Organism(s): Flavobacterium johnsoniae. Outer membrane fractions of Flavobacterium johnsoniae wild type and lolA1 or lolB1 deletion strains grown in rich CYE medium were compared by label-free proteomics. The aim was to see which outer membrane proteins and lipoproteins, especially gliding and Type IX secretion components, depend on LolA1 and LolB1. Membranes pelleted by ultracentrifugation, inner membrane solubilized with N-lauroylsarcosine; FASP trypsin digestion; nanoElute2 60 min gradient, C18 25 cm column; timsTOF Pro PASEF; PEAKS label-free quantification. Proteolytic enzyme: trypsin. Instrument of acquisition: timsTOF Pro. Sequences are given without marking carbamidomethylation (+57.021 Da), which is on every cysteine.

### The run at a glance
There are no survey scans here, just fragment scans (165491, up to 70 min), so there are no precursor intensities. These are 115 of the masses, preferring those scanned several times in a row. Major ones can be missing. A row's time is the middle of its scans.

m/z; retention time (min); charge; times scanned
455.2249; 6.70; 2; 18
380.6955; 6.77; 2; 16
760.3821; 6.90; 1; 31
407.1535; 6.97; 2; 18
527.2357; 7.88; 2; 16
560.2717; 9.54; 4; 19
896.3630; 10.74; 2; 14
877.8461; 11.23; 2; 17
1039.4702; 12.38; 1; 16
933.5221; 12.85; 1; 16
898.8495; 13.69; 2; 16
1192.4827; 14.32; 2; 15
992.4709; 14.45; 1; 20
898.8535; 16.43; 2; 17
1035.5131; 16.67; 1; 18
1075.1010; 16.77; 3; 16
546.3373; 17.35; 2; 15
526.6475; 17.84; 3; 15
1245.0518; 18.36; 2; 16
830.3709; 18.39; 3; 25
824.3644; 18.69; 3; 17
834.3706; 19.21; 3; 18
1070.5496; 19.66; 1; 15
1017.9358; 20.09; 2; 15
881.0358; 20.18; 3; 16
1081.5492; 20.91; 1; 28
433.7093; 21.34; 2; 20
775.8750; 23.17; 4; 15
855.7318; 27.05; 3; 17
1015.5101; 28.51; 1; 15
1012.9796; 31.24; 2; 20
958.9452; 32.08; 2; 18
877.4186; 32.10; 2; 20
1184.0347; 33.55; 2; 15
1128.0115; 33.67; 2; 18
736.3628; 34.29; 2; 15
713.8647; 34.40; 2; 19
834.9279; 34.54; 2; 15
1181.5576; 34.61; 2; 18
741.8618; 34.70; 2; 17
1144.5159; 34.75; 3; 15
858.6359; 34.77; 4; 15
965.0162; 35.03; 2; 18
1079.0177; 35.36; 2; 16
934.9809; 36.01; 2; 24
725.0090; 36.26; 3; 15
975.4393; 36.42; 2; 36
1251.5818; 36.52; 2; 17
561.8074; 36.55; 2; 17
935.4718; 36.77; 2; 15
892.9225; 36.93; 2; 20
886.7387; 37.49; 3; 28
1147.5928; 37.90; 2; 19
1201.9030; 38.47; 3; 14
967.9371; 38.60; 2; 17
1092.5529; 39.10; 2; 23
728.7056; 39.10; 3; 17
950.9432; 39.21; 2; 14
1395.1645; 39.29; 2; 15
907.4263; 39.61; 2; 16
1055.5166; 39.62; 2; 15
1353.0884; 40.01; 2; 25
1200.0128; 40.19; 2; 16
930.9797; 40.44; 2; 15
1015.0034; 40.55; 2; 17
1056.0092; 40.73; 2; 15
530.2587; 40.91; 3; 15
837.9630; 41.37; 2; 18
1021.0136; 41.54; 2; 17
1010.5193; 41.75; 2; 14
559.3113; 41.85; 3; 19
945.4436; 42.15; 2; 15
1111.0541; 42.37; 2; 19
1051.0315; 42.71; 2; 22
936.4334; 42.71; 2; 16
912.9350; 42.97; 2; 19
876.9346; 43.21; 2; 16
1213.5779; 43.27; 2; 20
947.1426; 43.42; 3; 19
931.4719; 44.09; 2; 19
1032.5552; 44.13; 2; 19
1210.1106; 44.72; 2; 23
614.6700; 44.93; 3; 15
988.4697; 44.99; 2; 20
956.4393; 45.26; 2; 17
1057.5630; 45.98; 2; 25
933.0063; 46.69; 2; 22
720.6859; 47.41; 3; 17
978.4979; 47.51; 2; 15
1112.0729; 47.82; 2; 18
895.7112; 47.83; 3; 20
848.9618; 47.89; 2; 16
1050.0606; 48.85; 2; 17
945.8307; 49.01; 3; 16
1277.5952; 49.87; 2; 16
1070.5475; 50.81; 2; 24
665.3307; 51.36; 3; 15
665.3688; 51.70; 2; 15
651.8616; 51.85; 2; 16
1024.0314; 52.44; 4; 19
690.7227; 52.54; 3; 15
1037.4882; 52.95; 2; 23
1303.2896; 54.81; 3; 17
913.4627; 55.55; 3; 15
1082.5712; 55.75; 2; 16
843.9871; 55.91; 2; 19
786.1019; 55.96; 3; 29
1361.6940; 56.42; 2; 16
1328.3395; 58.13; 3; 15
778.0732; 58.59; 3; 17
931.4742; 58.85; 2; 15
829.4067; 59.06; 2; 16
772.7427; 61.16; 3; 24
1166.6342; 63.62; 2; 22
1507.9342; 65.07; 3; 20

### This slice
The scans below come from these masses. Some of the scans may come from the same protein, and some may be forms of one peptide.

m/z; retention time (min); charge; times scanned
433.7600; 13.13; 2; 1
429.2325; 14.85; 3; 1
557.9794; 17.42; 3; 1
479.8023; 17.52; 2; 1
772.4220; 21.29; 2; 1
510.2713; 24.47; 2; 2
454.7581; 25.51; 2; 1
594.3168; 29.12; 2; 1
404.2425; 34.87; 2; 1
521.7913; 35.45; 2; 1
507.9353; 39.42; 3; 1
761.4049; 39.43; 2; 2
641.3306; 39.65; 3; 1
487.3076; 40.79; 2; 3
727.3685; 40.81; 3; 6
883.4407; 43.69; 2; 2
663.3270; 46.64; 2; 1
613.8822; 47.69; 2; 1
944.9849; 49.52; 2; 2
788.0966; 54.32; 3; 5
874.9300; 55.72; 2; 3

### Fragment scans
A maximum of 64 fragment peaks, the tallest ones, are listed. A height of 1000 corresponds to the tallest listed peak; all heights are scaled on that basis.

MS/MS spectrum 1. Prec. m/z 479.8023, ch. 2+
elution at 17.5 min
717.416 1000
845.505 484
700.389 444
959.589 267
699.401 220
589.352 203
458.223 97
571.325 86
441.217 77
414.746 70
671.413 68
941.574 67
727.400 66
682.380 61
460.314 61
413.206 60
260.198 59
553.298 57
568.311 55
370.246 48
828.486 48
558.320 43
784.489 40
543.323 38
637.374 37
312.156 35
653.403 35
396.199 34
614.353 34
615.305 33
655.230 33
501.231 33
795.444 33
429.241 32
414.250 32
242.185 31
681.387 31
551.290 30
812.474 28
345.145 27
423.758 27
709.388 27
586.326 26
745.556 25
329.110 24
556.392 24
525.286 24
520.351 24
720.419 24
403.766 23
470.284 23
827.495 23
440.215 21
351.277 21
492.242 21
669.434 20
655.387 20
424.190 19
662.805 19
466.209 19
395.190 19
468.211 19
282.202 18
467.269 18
Rank 1: LKQESLLK [0.99]
From: histidine kinase (Fjoh_3354, A5FEK4)
Peaks accounted for: 242.185: b2 | 260.198: y2 | 370.246: b3 | 414.250: y7-H2O++ | 414.746: y7-NH3++ | 458.223: int QESL | 460.314: y4 | 558.320: a5 | 568.311: b5-H2O | 586.326: b5 | 589.352: y5 | 671.413: a6 | 681.387: b6-H2O | 682.380: b6-NH3 | 699.401: b6 | 700.389: y6-NH3 | 717.416: y6 | 784.489: a7 | 812.474: b7 | 827.495: y7-H2O | 828.486: y7-NH3 | 845.505: y7

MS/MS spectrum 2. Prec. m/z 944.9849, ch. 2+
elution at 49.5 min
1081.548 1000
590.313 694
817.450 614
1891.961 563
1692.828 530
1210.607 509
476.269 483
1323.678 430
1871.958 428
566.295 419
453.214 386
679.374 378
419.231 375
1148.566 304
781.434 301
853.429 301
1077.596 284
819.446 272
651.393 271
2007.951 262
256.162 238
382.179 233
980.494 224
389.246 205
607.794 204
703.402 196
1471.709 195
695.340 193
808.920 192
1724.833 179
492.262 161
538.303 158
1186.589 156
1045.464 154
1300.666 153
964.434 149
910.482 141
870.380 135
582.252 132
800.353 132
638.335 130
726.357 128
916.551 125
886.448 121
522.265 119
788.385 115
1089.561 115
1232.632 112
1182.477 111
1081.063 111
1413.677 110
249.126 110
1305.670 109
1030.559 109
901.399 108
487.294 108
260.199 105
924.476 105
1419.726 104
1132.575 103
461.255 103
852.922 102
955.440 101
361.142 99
Rank 1: ALAYFLETYNINSEIK [0.99]
From: histidine kinase (Fjoh_3354, A5FEK4)
Peaks accounted for: 256.162: b3 | 260.199: y2 | 389.246: y3 | 419.231: b4 | 476.269: y4 | 538.303: a5 | 566.295: b5 | 590.313: y5 | 679.374: b6 | 703.402: y6 | 817.450: y7 | 852.922: y14++ | 980.494: y8 | 1081.548: y9 | 1186.589: b10 | 1210.607: y10 | 1305.670: y11-H2O | 1323.678: y11 | 1413.677: b12 | 1724.833: b15-H2O

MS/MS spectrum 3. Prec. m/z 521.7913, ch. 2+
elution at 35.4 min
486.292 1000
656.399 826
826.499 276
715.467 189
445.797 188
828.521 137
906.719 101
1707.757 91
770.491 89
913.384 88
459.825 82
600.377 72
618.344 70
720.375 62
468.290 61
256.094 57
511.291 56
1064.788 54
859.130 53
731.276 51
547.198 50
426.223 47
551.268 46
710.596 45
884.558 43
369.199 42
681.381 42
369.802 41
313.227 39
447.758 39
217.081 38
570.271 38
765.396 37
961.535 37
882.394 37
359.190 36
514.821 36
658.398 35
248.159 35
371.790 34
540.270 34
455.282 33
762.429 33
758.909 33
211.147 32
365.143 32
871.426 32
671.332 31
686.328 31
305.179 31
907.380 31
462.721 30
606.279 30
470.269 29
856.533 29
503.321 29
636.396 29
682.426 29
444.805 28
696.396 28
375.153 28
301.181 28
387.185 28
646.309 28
Rank 1: DTGIGIPLEK [0.80]; none of these [0.20]
From: histidine kinase (Fjoh_3354, A5FEK4), if the peptide is right
Peaks accounted for: 217.081: b2 | 256.094: b3-H2O | 359.190: a4 | 387.185: b4 | 486.292: y4 | 656.399: y6 | 826.499: y8

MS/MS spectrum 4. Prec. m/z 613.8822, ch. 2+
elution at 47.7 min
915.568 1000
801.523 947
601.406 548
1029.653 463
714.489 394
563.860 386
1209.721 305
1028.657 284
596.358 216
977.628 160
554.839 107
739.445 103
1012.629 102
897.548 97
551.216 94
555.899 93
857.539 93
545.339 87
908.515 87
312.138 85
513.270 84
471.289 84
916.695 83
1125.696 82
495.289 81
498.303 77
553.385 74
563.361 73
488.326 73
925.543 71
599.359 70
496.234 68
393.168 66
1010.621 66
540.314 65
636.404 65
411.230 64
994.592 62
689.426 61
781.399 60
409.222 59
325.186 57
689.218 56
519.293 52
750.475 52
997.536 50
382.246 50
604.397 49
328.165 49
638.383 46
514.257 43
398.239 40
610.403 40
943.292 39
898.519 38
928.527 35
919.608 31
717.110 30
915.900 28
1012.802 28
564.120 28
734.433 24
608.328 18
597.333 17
Rank 1: TPLNSILLLSR [0.99]
From: histidine kinase (Fjoh_3354, A5FEK4)
Peaks accounted for: 471.289: y4-NH3 | 488.326: y4 | 496.234: b5-NH3 | 513.270: b5 | 554.839: y10-NH3++ | 563.361: y10++ | 601.406: y5 | 714.489: y6 | 739.445: b7 | 801.523: y7 | 897.548: y8-H2O | 898.519: y8-NH3 | 915.568: y8 | 1010.621: y9-H2O | 1028.657: y9 | 1125.696: y10

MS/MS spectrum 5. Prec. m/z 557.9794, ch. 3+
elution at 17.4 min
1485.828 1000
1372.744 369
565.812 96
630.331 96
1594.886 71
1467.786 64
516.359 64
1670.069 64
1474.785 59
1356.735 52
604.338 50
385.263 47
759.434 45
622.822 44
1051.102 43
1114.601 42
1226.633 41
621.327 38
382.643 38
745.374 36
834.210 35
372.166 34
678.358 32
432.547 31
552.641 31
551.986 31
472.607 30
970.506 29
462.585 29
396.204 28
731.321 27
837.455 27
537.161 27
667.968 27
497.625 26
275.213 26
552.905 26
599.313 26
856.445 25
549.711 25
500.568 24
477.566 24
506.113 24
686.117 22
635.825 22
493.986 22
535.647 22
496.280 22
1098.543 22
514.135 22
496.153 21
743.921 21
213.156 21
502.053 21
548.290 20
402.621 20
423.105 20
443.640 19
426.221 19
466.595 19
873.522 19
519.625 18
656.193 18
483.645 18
Rank 1: SVLLEEKNNEIQKK [0.99]
From: histidine kinase (Fjoh_3354, A5FEK4)
Peaks accounted for: 275.213: y2 | 516.359: y4 | 551.986: p-H2O+++ | 565.812: y9++ | 621.327: y10-H2O++ | 630.331: y10++ | 678.358: y11-NH3++ | 759.434: y6 | 856.445: y7-NH3 | 1372.744: y11 | 1485.828: y12

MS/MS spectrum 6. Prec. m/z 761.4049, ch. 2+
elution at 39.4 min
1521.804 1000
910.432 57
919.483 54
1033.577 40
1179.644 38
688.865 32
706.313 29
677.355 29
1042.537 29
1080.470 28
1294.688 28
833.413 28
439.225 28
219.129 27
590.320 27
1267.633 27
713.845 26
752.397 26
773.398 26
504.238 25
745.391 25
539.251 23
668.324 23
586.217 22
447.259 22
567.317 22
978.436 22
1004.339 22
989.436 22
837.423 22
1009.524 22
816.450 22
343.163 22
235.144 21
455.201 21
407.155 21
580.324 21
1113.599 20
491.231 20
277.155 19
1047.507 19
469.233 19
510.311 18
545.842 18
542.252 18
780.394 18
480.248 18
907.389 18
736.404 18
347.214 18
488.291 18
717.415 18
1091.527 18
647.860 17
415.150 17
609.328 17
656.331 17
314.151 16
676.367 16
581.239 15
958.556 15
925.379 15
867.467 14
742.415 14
Rank 1: GAVDFLDKPVAFDK [0.90]
From: histidine kinase (Fjoh_3354, A5FEK4)
Peaks accounted for: 343.163: b4 | 480.248: y4 | 590.320: y10++ | 676.367: y6 | 688.865: y12-NH3++ | 752.397: p-H2O++ | 919.483: y8 | 1113.599: b11 | 1179.644: y10 | 1294.688: y11 | 1521.804: p

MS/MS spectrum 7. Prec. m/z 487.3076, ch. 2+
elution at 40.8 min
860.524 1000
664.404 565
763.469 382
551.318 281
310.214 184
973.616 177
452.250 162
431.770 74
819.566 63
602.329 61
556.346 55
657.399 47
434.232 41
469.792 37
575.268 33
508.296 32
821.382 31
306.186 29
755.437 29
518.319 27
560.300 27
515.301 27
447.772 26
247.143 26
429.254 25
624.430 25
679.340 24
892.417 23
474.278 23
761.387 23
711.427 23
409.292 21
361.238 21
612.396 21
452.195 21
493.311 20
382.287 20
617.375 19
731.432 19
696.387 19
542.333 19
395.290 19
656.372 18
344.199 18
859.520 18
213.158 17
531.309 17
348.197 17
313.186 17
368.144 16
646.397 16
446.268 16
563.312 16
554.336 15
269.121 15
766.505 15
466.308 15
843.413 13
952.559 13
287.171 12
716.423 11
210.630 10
Rank 1: LPVIVFTGK [0.99]
From: histidine kinase (Fjoh_3354, A5FEK4)
Peaks accounted for: 213.158: int VI | 247.143: int VF | 287.171: y3-H2O | 310.214: b3 | 452.250: y4 | 551.318: y5 | 556.346: int PVIVF | 646.397: y6-H2O | 657.399: int PVIVFT | 664.404: y6 | 763.469: y7 | 860.524: y8

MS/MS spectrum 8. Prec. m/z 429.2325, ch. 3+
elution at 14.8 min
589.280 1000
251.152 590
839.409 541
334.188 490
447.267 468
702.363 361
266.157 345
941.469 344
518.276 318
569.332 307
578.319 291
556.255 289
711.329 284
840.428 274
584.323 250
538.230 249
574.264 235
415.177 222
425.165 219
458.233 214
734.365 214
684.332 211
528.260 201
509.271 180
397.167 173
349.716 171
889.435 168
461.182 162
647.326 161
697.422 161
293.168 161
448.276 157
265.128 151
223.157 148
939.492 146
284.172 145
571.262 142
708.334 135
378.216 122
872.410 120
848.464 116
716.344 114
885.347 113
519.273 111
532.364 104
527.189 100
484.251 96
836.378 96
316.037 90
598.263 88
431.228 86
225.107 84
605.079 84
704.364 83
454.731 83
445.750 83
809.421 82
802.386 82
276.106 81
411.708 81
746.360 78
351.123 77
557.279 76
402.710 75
Rank 1: HIPVHIMSSHK [0.99]
From: histidine kinase (Fjoh_3354, A5FEK4)
Peaks accounted for: 223.157: a2 | 251.152: b2 | 284.172: y2 | 334.188: int PVH | 411.708: y7-NH3++ | 447.267: b4 | 458.233: y4 | 509.271: y9-H2O++ | 518.276: y9++ | 571.262: y5-H2O | 584.323: b5 | 589.280: y5 | 697.422: b6 | 702.363: y6 | 839.409: y7

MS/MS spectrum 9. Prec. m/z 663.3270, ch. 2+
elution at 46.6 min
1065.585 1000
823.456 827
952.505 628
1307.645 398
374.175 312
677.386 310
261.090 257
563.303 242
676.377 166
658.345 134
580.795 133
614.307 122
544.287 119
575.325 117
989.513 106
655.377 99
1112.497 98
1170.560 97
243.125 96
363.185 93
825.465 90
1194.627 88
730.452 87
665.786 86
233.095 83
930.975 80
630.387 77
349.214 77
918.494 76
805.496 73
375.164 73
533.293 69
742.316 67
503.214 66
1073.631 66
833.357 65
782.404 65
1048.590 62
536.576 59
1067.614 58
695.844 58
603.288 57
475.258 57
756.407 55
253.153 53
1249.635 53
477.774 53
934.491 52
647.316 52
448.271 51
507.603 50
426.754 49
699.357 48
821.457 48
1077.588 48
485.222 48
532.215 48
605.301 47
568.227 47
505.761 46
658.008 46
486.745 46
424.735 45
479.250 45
Rank 1: MELEFLDVTTK [0.90]
From: histidine kinase (Fjoh_3354, A5FEK4)
Peaks accounted for: 233.095: a2 | 261.090: b2 | 349.214: y3 | 374.175: b3 | 448.271: y4 | 475.258: int FLDV | 503.214: b4 | 533.293: y9++ | 563.303: y5 | 676.377: y6 | 823.456: y7 | 934.491: y8-H2O | 952.505: y8 | 1065.585: y9 | 1194.627: y10

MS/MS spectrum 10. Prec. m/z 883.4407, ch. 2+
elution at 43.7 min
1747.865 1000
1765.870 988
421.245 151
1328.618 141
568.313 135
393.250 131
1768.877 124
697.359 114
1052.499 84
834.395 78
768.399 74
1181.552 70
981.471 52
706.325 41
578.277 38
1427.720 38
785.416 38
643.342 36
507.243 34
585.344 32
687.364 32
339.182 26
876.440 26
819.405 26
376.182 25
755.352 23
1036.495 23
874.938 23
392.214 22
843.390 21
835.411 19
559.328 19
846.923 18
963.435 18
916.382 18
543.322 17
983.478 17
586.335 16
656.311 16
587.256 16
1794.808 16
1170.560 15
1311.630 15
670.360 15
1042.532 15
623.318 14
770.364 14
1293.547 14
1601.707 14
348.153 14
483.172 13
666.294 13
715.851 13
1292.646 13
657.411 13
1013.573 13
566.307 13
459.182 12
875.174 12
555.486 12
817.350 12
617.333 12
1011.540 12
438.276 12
Rank 1: QPLVFEAFQQADGSTK [0.99]
From: histidine kinase (Fjoh_3354, A5FEK4)
Peaks accounted for: 348.153: int FEA | 392.214: y4 | 421.245: b4-NH3 | 438.276: b4 | 507.243: y5 | 568.313: b5-NH3 | 578.277: y6 | 585.344: b5 | 697.359: b6-NH3 | 706.325: y7 | 768.399: b7-NH3 | 785.416: b7 | 819.405: y15++ | 834.395: y8 | 874.938: p-NH3++ | 963.435: y9-H2O | 981.471: y9 | 1042.532: b9-H2O | 1052.499: y10 | 1181.552: y11 | 1328.618: y12 | 1765.870: p

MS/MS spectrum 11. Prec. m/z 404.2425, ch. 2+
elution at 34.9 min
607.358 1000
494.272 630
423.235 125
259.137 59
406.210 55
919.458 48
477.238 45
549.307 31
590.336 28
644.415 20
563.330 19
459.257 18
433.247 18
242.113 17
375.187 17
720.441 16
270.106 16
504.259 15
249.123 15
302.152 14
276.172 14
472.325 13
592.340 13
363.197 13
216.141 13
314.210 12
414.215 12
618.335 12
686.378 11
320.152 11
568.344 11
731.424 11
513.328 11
Rank 1: SLLAFTR [0.99]
From: histidine kinase (Fjoh_3354, A5FEK4)
Peaks accounted for: 249.123: int FT | 259.137: y2-NH3 | 276.172: y2 | 314.210: b3 | 406.210: y3-NH3 | 423.235: y3 | 433.247: int LAFT | 494.272: y4 | 590.336: y5-NH3 | 607.358: y5 | 720.441: y6

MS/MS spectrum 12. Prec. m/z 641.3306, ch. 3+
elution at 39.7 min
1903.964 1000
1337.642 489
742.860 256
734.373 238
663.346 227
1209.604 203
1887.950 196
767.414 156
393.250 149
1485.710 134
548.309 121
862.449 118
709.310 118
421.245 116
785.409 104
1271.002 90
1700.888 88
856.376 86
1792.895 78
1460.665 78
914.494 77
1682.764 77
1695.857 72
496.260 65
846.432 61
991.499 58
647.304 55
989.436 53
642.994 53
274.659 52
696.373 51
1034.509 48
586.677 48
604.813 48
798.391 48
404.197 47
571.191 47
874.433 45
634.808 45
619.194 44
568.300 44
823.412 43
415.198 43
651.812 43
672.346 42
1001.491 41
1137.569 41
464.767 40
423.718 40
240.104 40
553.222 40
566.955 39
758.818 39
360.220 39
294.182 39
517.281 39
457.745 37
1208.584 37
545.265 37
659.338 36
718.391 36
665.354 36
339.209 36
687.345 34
Relative to scan 10, the neutral mass is about 156.10 Da heavier. The peaks in common include that scan's b7. Moved by the same mass: that scan's y4 to 548.309 (y5 here), y5 to 663.346 (y6 here), y6 to 734.373 (y7 here), y9 to 1137.569 (y10 here), y10 to 1208.584 (y11 here).
Rank 1: QPLVFEAFQQADGSTKR [0.99]
From: histidine kinase (Fjoh_3354, A5FEK4)
Peaks accounted for: 274.659: y5++ | 339.209: b3 | 421.245: b4-NH3 | 548.309: y5 | 604.813: y11++ | 663.346: y6 | 696.373: b6-H2O | 734.373: y7 | 742.860: y13++ | 767.414: b7-H2O | 785.409: b7 | 862.449: y8 | 874.433: b16++ | 914.494: b8-H2O | 1137.569: y10 | 1208.584: y11 | 1337.642: y12

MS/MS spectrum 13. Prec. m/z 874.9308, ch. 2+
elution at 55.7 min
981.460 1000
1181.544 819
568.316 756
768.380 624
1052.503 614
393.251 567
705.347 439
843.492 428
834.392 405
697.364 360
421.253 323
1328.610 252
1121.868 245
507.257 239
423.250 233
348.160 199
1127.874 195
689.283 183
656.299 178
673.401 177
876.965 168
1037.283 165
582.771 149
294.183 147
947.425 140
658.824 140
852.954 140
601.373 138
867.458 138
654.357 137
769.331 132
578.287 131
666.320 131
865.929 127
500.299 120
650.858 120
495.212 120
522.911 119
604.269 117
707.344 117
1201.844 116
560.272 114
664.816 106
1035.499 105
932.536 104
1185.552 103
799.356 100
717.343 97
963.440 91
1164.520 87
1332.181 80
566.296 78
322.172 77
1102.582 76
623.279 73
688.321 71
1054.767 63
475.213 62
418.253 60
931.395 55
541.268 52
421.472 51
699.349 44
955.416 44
Against scan 10, this peptide measures about 17.02 Da lighter. Shared peaks include scan 10's y6, y8, y9, y10, y11 and y12. Moved by the same mass: scan 10's b5 to 568.316, b7 to 768.380.
Rank 1: [Gln->pyro-Glu]-QPLVFEAFQQADGSTK [0.90]
From: histidine kinase (Fjoh_3354, A5FEK4)
Peaks accounted for: 294.183: a3 | 322.172: b3 | 560.272: y6-H2O | 568.316: b5 | 578.287: y6 | 582.771: y11-NH3++ | 656.299: y12-NH3++ | 664.816: y12++ | 688.321: y7-H2O | 697.364: b6 | 705.347: y13-H2O++ | 768.380: b7 | 834.392: y8 | 865.929: p-H2O++ | 963.440: y9-H2O | 981.460: y9 | 1052.503: y10 | 1164.520: y11-NH3 | 1181.544: y11 | 1328.610: y12

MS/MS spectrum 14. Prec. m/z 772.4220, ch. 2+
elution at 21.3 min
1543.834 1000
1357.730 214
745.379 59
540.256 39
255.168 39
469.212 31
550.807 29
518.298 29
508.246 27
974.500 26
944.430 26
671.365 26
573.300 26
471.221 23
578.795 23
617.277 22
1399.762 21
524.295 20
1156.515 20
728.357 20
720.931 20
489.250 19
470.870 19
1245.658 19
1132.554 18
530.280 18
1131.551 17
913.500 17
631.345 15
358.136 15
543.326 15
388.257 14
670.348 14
Rank 1: SVLLEEKNNEIQK [0.99]
From: histidine kinase (Fjoh_3354, A5FEK4)
Peaks accounted for: 358.136: int NNE | 388.257: y3 | 471.221: int NNEI | 578.795: b10++ | 631.345: y5 | 671.365: b6 | 728.357: y6-NH3 | 745.379: y6 | 913.500: b8 | 1131.551: y9 | 1132.554: y9 isotope | 1357.730: y11 | 1543.834: p

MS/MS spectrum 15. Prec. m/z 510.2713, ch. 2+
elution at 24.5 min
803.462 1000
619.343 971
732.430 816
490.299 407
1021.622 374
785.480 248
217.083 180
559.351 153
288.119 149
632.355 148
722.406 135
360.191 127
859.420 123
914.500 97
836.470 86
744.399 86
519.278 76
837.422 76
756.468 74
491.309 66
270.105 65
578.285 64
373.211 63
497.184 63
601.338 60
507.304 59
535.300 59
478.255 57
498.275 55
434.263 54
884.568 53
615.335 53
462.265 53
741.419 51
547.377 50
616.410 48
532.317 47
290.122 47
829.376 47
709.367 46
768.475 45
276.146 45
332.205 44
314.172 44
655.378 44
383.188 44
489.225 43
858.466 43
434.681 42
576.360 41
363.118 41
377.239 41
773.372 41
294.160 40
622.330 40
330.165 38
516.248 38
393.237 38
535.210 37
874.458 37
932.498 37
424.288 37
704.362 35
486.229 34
Rank 1: SEALELTTR [0.99]
From: histidine kinase (Fjoh_3354, A5FEK4)
Peaks accounted for: 217.083: b2 | 270.105: b3-H2O | 288.119: b3 | 314.172: int EAL | 360.191: y3-NH3 | 383.188: b4-H2O | 490.299: y4 | 601.338: y5-H2O | 619.343: y5 | 732.430: y6 | 803.462: y7 | 914.500: y8-H2O | 932.498: y8

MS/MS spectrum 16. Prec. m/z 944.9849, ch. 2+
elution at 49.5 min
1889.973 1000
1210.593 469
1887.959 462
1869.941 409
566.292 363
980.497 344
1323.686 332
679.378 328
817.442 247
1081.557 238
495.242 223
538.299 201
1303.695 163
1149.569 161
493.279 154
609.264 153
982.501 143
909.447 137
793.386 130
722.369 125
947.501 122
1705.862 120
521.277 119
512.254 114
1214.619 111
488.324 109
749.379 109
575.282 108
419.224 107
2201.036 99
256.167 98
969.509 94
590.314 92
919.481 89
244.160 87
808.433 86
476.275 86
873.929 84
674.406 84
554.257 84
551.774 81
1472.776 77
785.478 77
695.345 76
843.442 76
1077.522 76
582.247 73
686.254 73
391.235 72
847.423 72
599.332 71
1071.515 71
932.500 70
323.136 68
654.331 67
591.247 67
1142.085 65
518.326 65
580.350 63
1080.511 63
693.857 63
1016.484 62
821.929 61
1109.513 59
Same precursor as scan 2 and at about the same time. Recurring here: that scan's b6, y4, y5, y7, y8, y9, y10 and y11.
Rank 1: ALAYFLETYNINSEIK [0.99]
From: histidine kinase (Fjoh_3354, A5FEK4)
Peaks accounted for: 256.167: b3 | 391.235: a4 | 419.224: b4 | 476.275: y4 | 538.299: a5 | 566.292: b5 | 590.314: y5 | 679.378: b6 | 808.433: b7 | 817.442: y7 | 980.497: y8 | 1081.557: y9 | 1210.593: y10 | 1323.686: y11

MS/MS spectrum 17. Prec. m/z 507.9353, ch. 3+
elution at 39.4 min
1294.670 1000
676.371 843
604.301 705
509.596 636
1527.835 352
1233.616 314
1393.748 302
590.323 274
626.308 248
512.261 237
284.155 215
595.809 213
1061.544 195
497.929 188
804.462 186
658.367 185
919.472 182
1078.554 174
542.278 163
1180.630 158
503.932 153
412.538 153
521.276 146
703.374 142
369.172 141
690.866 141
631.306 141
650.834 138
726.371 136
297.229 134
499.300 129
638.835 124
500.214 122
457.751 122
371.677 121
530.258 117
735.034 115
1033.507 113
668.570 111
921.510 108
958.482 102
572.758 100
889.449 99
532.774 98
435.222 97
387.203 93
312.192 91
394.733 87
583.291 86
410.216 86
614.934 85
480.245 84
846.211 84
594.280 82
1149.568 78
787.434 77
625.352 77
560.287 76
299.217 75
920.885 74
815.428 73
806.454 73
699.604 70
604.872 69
Same neutral mass as scan 6, in a different charge state and at about the same time. The peaks in common include that scan's y4, y6, y10++ and y11.
Rank 1: GAVDFLDKPVAFDK [0.99]
From: histidine kinase (Fjoh_3354, A5FEK4)
Peaks accounted for: 480.245: y4 | 530.258: int PVAFD | 590.323: y10++ | 638.835: y11-H2O++ | 658.367: y6-H2O | 676.371: y6 | 787.434: y7-NH3 | 804.462: y7 | 1294.670: y11 | 1393.748: y12

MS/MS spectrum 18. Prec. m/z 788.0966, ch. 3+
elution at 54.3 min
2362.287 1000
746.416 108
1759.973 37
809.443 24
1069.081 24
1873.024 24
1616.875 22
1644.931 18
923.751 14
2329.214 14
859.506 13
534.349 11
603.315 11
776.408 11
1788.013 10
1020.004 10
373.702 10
Rank 1: GAVDFLDKPVAFDKIPDVFLR [0.90]
From: histidine kinase (Fjoh_3354, A5FEK4)
Peaks accounted for: 534.349: y4 | 603.315: b6 | 746.416: y6 | 859.506: y7 | 1616.875: b15 | 1644.931: y14 | 1759.973: y15 | 1873.024: y16 | 2362.287: p

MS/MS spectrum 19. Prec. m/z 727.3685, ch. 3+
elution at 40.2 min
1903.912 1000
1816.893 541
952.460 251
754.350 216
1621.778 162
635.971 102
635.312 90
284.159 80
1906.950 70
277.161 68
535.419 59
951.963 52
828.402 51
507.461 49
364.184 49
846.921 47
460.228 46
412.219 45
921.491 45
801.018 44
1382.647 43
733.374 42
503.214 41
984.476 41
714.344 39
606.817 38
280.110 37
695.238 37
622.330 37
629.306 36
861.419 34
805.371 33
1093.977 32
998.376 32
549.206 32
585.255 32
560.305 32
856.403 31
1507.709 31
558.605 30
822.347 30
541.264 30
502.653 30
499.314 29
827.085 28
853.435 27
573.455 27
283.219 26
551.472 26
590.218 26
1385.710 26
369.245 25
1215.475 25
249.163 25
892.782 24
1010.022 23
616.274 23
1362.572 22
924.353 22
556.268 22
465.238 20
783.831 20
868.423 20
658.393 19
Rank 1: YISPVIPDEIDDDREYIK [0.90]
From: histidine kinase (Fjoh_3354, A5FEK4)
Peaks accounted for: 249.163: a2 | 284.159: int SPV | 364.184: b3 | 412.219: y6++ | 560.305: b5 | 635.312: y16+++ | 754.350: y12++ | 952.460: y16++ | 1507.709: y12 | 1816.893: y15 | 1903.912: y16

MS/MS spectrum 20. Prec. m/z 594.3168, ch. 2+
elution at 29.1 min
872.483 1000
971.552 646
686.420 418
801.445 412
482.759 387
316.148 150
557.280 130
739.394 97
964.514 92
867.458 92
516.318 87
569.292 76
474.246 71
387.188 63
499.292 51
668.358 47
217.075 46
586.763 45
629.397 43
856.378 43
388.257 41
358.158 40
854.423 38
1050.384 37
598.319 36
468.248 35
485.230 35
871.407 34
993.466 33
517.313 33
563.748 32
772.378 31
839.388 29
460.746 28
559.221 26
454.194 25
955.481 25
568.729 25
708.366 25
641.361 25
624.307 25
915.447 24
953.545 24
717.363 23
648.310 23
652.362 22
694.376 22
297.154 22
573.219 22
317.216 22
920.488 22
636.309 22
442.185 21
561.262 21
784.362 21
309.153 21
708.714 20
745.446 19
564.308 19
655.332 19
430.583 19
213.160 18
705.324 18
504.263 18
Rank 1: SEVADGIQALGK [0.99]
From: histidine kinase (Fjoh_3354, A5FEK4)
Peaks accounted for: 316.148: b3 | 317.216: y3 | 387.188: b4 | 388.257: y4 | 499.292: y5-NH3 | 516.318: y5 | 629.397: y6 | 686.420: y7 | 801.445: y8 | 871.407: b9 | 872.483: y9 | 953.545: y10-H2O | 971.552: y10

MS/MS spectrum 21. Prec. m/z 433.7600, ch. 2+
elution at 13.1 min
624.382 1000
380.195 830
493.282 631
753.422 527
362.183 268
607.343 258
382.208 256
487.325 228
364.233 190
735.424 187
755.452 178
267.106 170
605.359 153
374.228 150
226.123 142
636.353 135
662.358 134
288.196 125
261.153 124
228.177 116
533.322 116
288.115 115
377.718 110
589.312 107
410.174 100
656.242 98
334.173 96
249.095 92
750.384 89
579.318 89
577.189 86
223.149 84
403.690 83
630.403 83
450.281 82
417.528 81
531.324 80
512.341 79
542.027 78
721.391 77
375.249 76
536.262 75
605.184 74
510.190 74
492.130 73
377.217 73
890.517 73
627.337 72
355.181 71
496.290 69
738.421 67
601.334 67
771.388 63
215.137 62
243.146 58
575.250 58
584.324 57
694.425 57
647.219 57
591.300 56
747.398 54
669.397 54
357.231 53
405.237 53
Rank 1: IEHIINK [0.95]
From: histidine kinase (Fjoh_3354, A5FEK4)
Peaks accounted for: 215.137: a2 | 243.146: y2-H2O | 261.153: y2 | 362.183: b3-H2O | 364.233: int HII | 377.217: y6++ | 380.195: b3 | 487.325: y4 | 493.282: b4 | 624.382: y5 | 735.424: y6-H2O | 753.422: y6

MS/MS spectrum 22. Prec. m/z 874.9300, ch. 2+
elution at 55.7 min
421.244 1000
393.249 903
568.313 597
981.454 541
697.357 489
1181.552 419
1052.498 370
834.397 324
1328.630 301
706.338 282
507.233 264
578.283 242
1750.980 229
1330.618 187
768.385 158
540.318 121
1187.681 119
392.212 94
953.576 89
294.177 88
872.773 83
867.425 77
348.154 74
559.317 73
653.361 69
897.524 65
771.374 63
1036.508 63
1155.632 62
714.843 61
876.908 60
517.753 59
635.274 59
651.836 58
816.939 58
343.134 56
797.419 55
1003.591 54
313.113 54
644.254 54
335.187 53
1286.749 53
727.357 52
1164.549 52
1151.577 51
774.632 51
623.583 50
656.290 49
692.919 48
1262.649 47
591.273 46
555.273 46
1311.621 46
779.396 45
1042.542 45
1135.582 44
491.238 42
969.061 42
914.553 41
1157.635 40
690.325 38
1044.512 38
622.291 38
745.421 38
The same precursor as scan 13 and at about the same time. Recurring here: that scan's b6, b7, y6, y8, y9, y10, y11 and y12.
Rank 1: [Gln->pyro-Glu]-QPLVFEAFQQADGSTK [0.99]
From: histidine kinase (Fjoh_3354, A5FEK4)
Peaks accounted for: 294.177: a3 | 335.187: y3 | 348.154: int FEA | 392.212: y4 | 393.249: a4 | 421.244: b4 | 491.238: y9++ | 507.233: y5 | 517.753: y10-H2O++ | 540.318: a5 | 568.313: b5 | 578.283: y6 | 591.273: y11++ | 656.290: y12-NH3++ | 697.357: b6 | 706.338: y7 | 768.385: b7 | 834.397: y8 | 981.454: y9 | 1052.498: y10 | 1181.552: y11 | 1328.630: y12

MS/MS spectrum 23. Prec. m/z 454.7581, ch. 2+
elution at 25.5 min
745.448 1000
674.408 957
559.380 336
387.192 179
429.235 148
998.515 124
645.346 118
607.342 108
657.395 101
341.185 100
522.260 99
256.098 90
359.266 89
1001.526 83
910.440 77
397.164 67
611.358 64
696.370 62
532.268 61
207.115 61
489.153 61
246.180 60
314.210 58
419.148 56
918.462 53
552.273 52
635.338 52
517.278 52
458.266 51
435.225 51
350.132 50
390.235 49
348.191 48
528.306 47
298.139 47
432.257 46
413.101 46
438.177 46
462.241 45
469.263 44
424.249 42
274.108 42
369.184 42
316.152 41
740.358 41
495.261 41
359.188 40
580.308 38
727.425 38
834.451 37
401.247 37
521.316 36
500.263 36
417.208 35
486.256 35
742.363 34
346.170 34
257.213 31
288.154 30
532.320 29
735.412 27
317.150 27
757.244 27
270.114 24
Rank 1: YADSIIVK [0.99]
From: histidine kinase (Fjoh_3354, A5FEK4)
Peaks accounted for: 207.115: a2 | 246.180: y2 | 298.139: int DSI-H2O | 316.152: int DSI | 350.132: b3 | 359.266: y3 | 419.148: b4-H2O | 429.235: int DSII | 559.380: y5 | 674.408: y6 | 727.425: y7-H2O | 745.448: y7

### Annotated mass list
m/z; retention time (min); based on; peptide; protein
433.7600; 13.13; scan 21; IEHIINK; histidine kinase (A5FEK4)
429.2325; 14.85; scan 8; HIPVHIMSSHK; histidine kinase (A5FEK4)
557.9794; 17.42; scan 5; SVLLEEKNNEIQKK; histidine kinase (A5FEK4)
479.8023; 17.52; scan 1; LKQESLLK; histidine kinase (A5FEK4)
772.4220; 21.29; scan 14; SVLLEEKNNEIQK; histidine kinase (A5FEK4)
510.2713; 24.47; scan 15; SEALELTTR; histidine kinase (A5FEK4)
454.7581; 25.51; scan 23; YADSIIVK; histidine kinase (A5FEK4)
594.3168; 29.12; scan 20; SEVADGIQALGK; histidine kinase (A5FEK4)
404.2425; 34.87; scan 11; SLLAFTR; histidine kinase (A5FEK4)
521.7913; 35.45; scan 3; DTGIGIPLEK (uncertain); histidine kinase (A5FEK4), if the peptide is right
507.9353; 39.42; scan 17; GAVDFLDKPVAFDK; histidine kinase (A5FEK4)
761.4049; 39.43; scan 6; GAVDFLDKPVAFDK; histidine kinase (A5FEK4)
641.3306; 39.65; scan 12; QPLVFEAFQQADGSTKR; histidine kinase (A5FEK4)
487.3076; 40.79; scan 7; LPVIVFTGK; histidine kinase (A5FEK4)
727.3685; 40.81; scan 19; YISPVIPDEIDDDREYIK; histidine kinase (A5FEK4)
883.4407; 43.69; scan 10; QPLVFEAFQQADGSTK; histidine kinase (A5FEK4)
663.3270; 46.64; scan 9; MELEFLDVTTK; histidine kinase (A5FEK4)
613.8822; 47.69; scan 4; TPLNSILLLSR; histidine kinase (A5FEK4)
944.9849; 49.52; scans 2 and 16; ALAYFLETYNINSEIK; histidine kinase (A5FEK4)
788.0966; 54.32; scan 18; GAVDFLDKPVAFDKIPDVFLR; histidine kinase (A5FEK4)
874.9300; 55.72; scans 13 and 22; [Gln->pyro-Glu]-QPLVFEAFQQADGSTK; histidine kinase (A5FEK4)

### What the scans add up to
- Scans 1, 2, 4, 5, 6, 7, 8, 9, 10, 11, 12, 13, 14, 15, 16, 17, 18, 19, 20, 21, 22 and 23: 18 peptides of histidine kinase (Fjoh_3354, A5FEK4). These scans cover residues 495-517, 532-542, 588-598, 687-703, 777-794, 812-818, 871-917, 934-961, 994-1002 and 1015-1022 of its 1189 residues. Scan 3 may belong here too.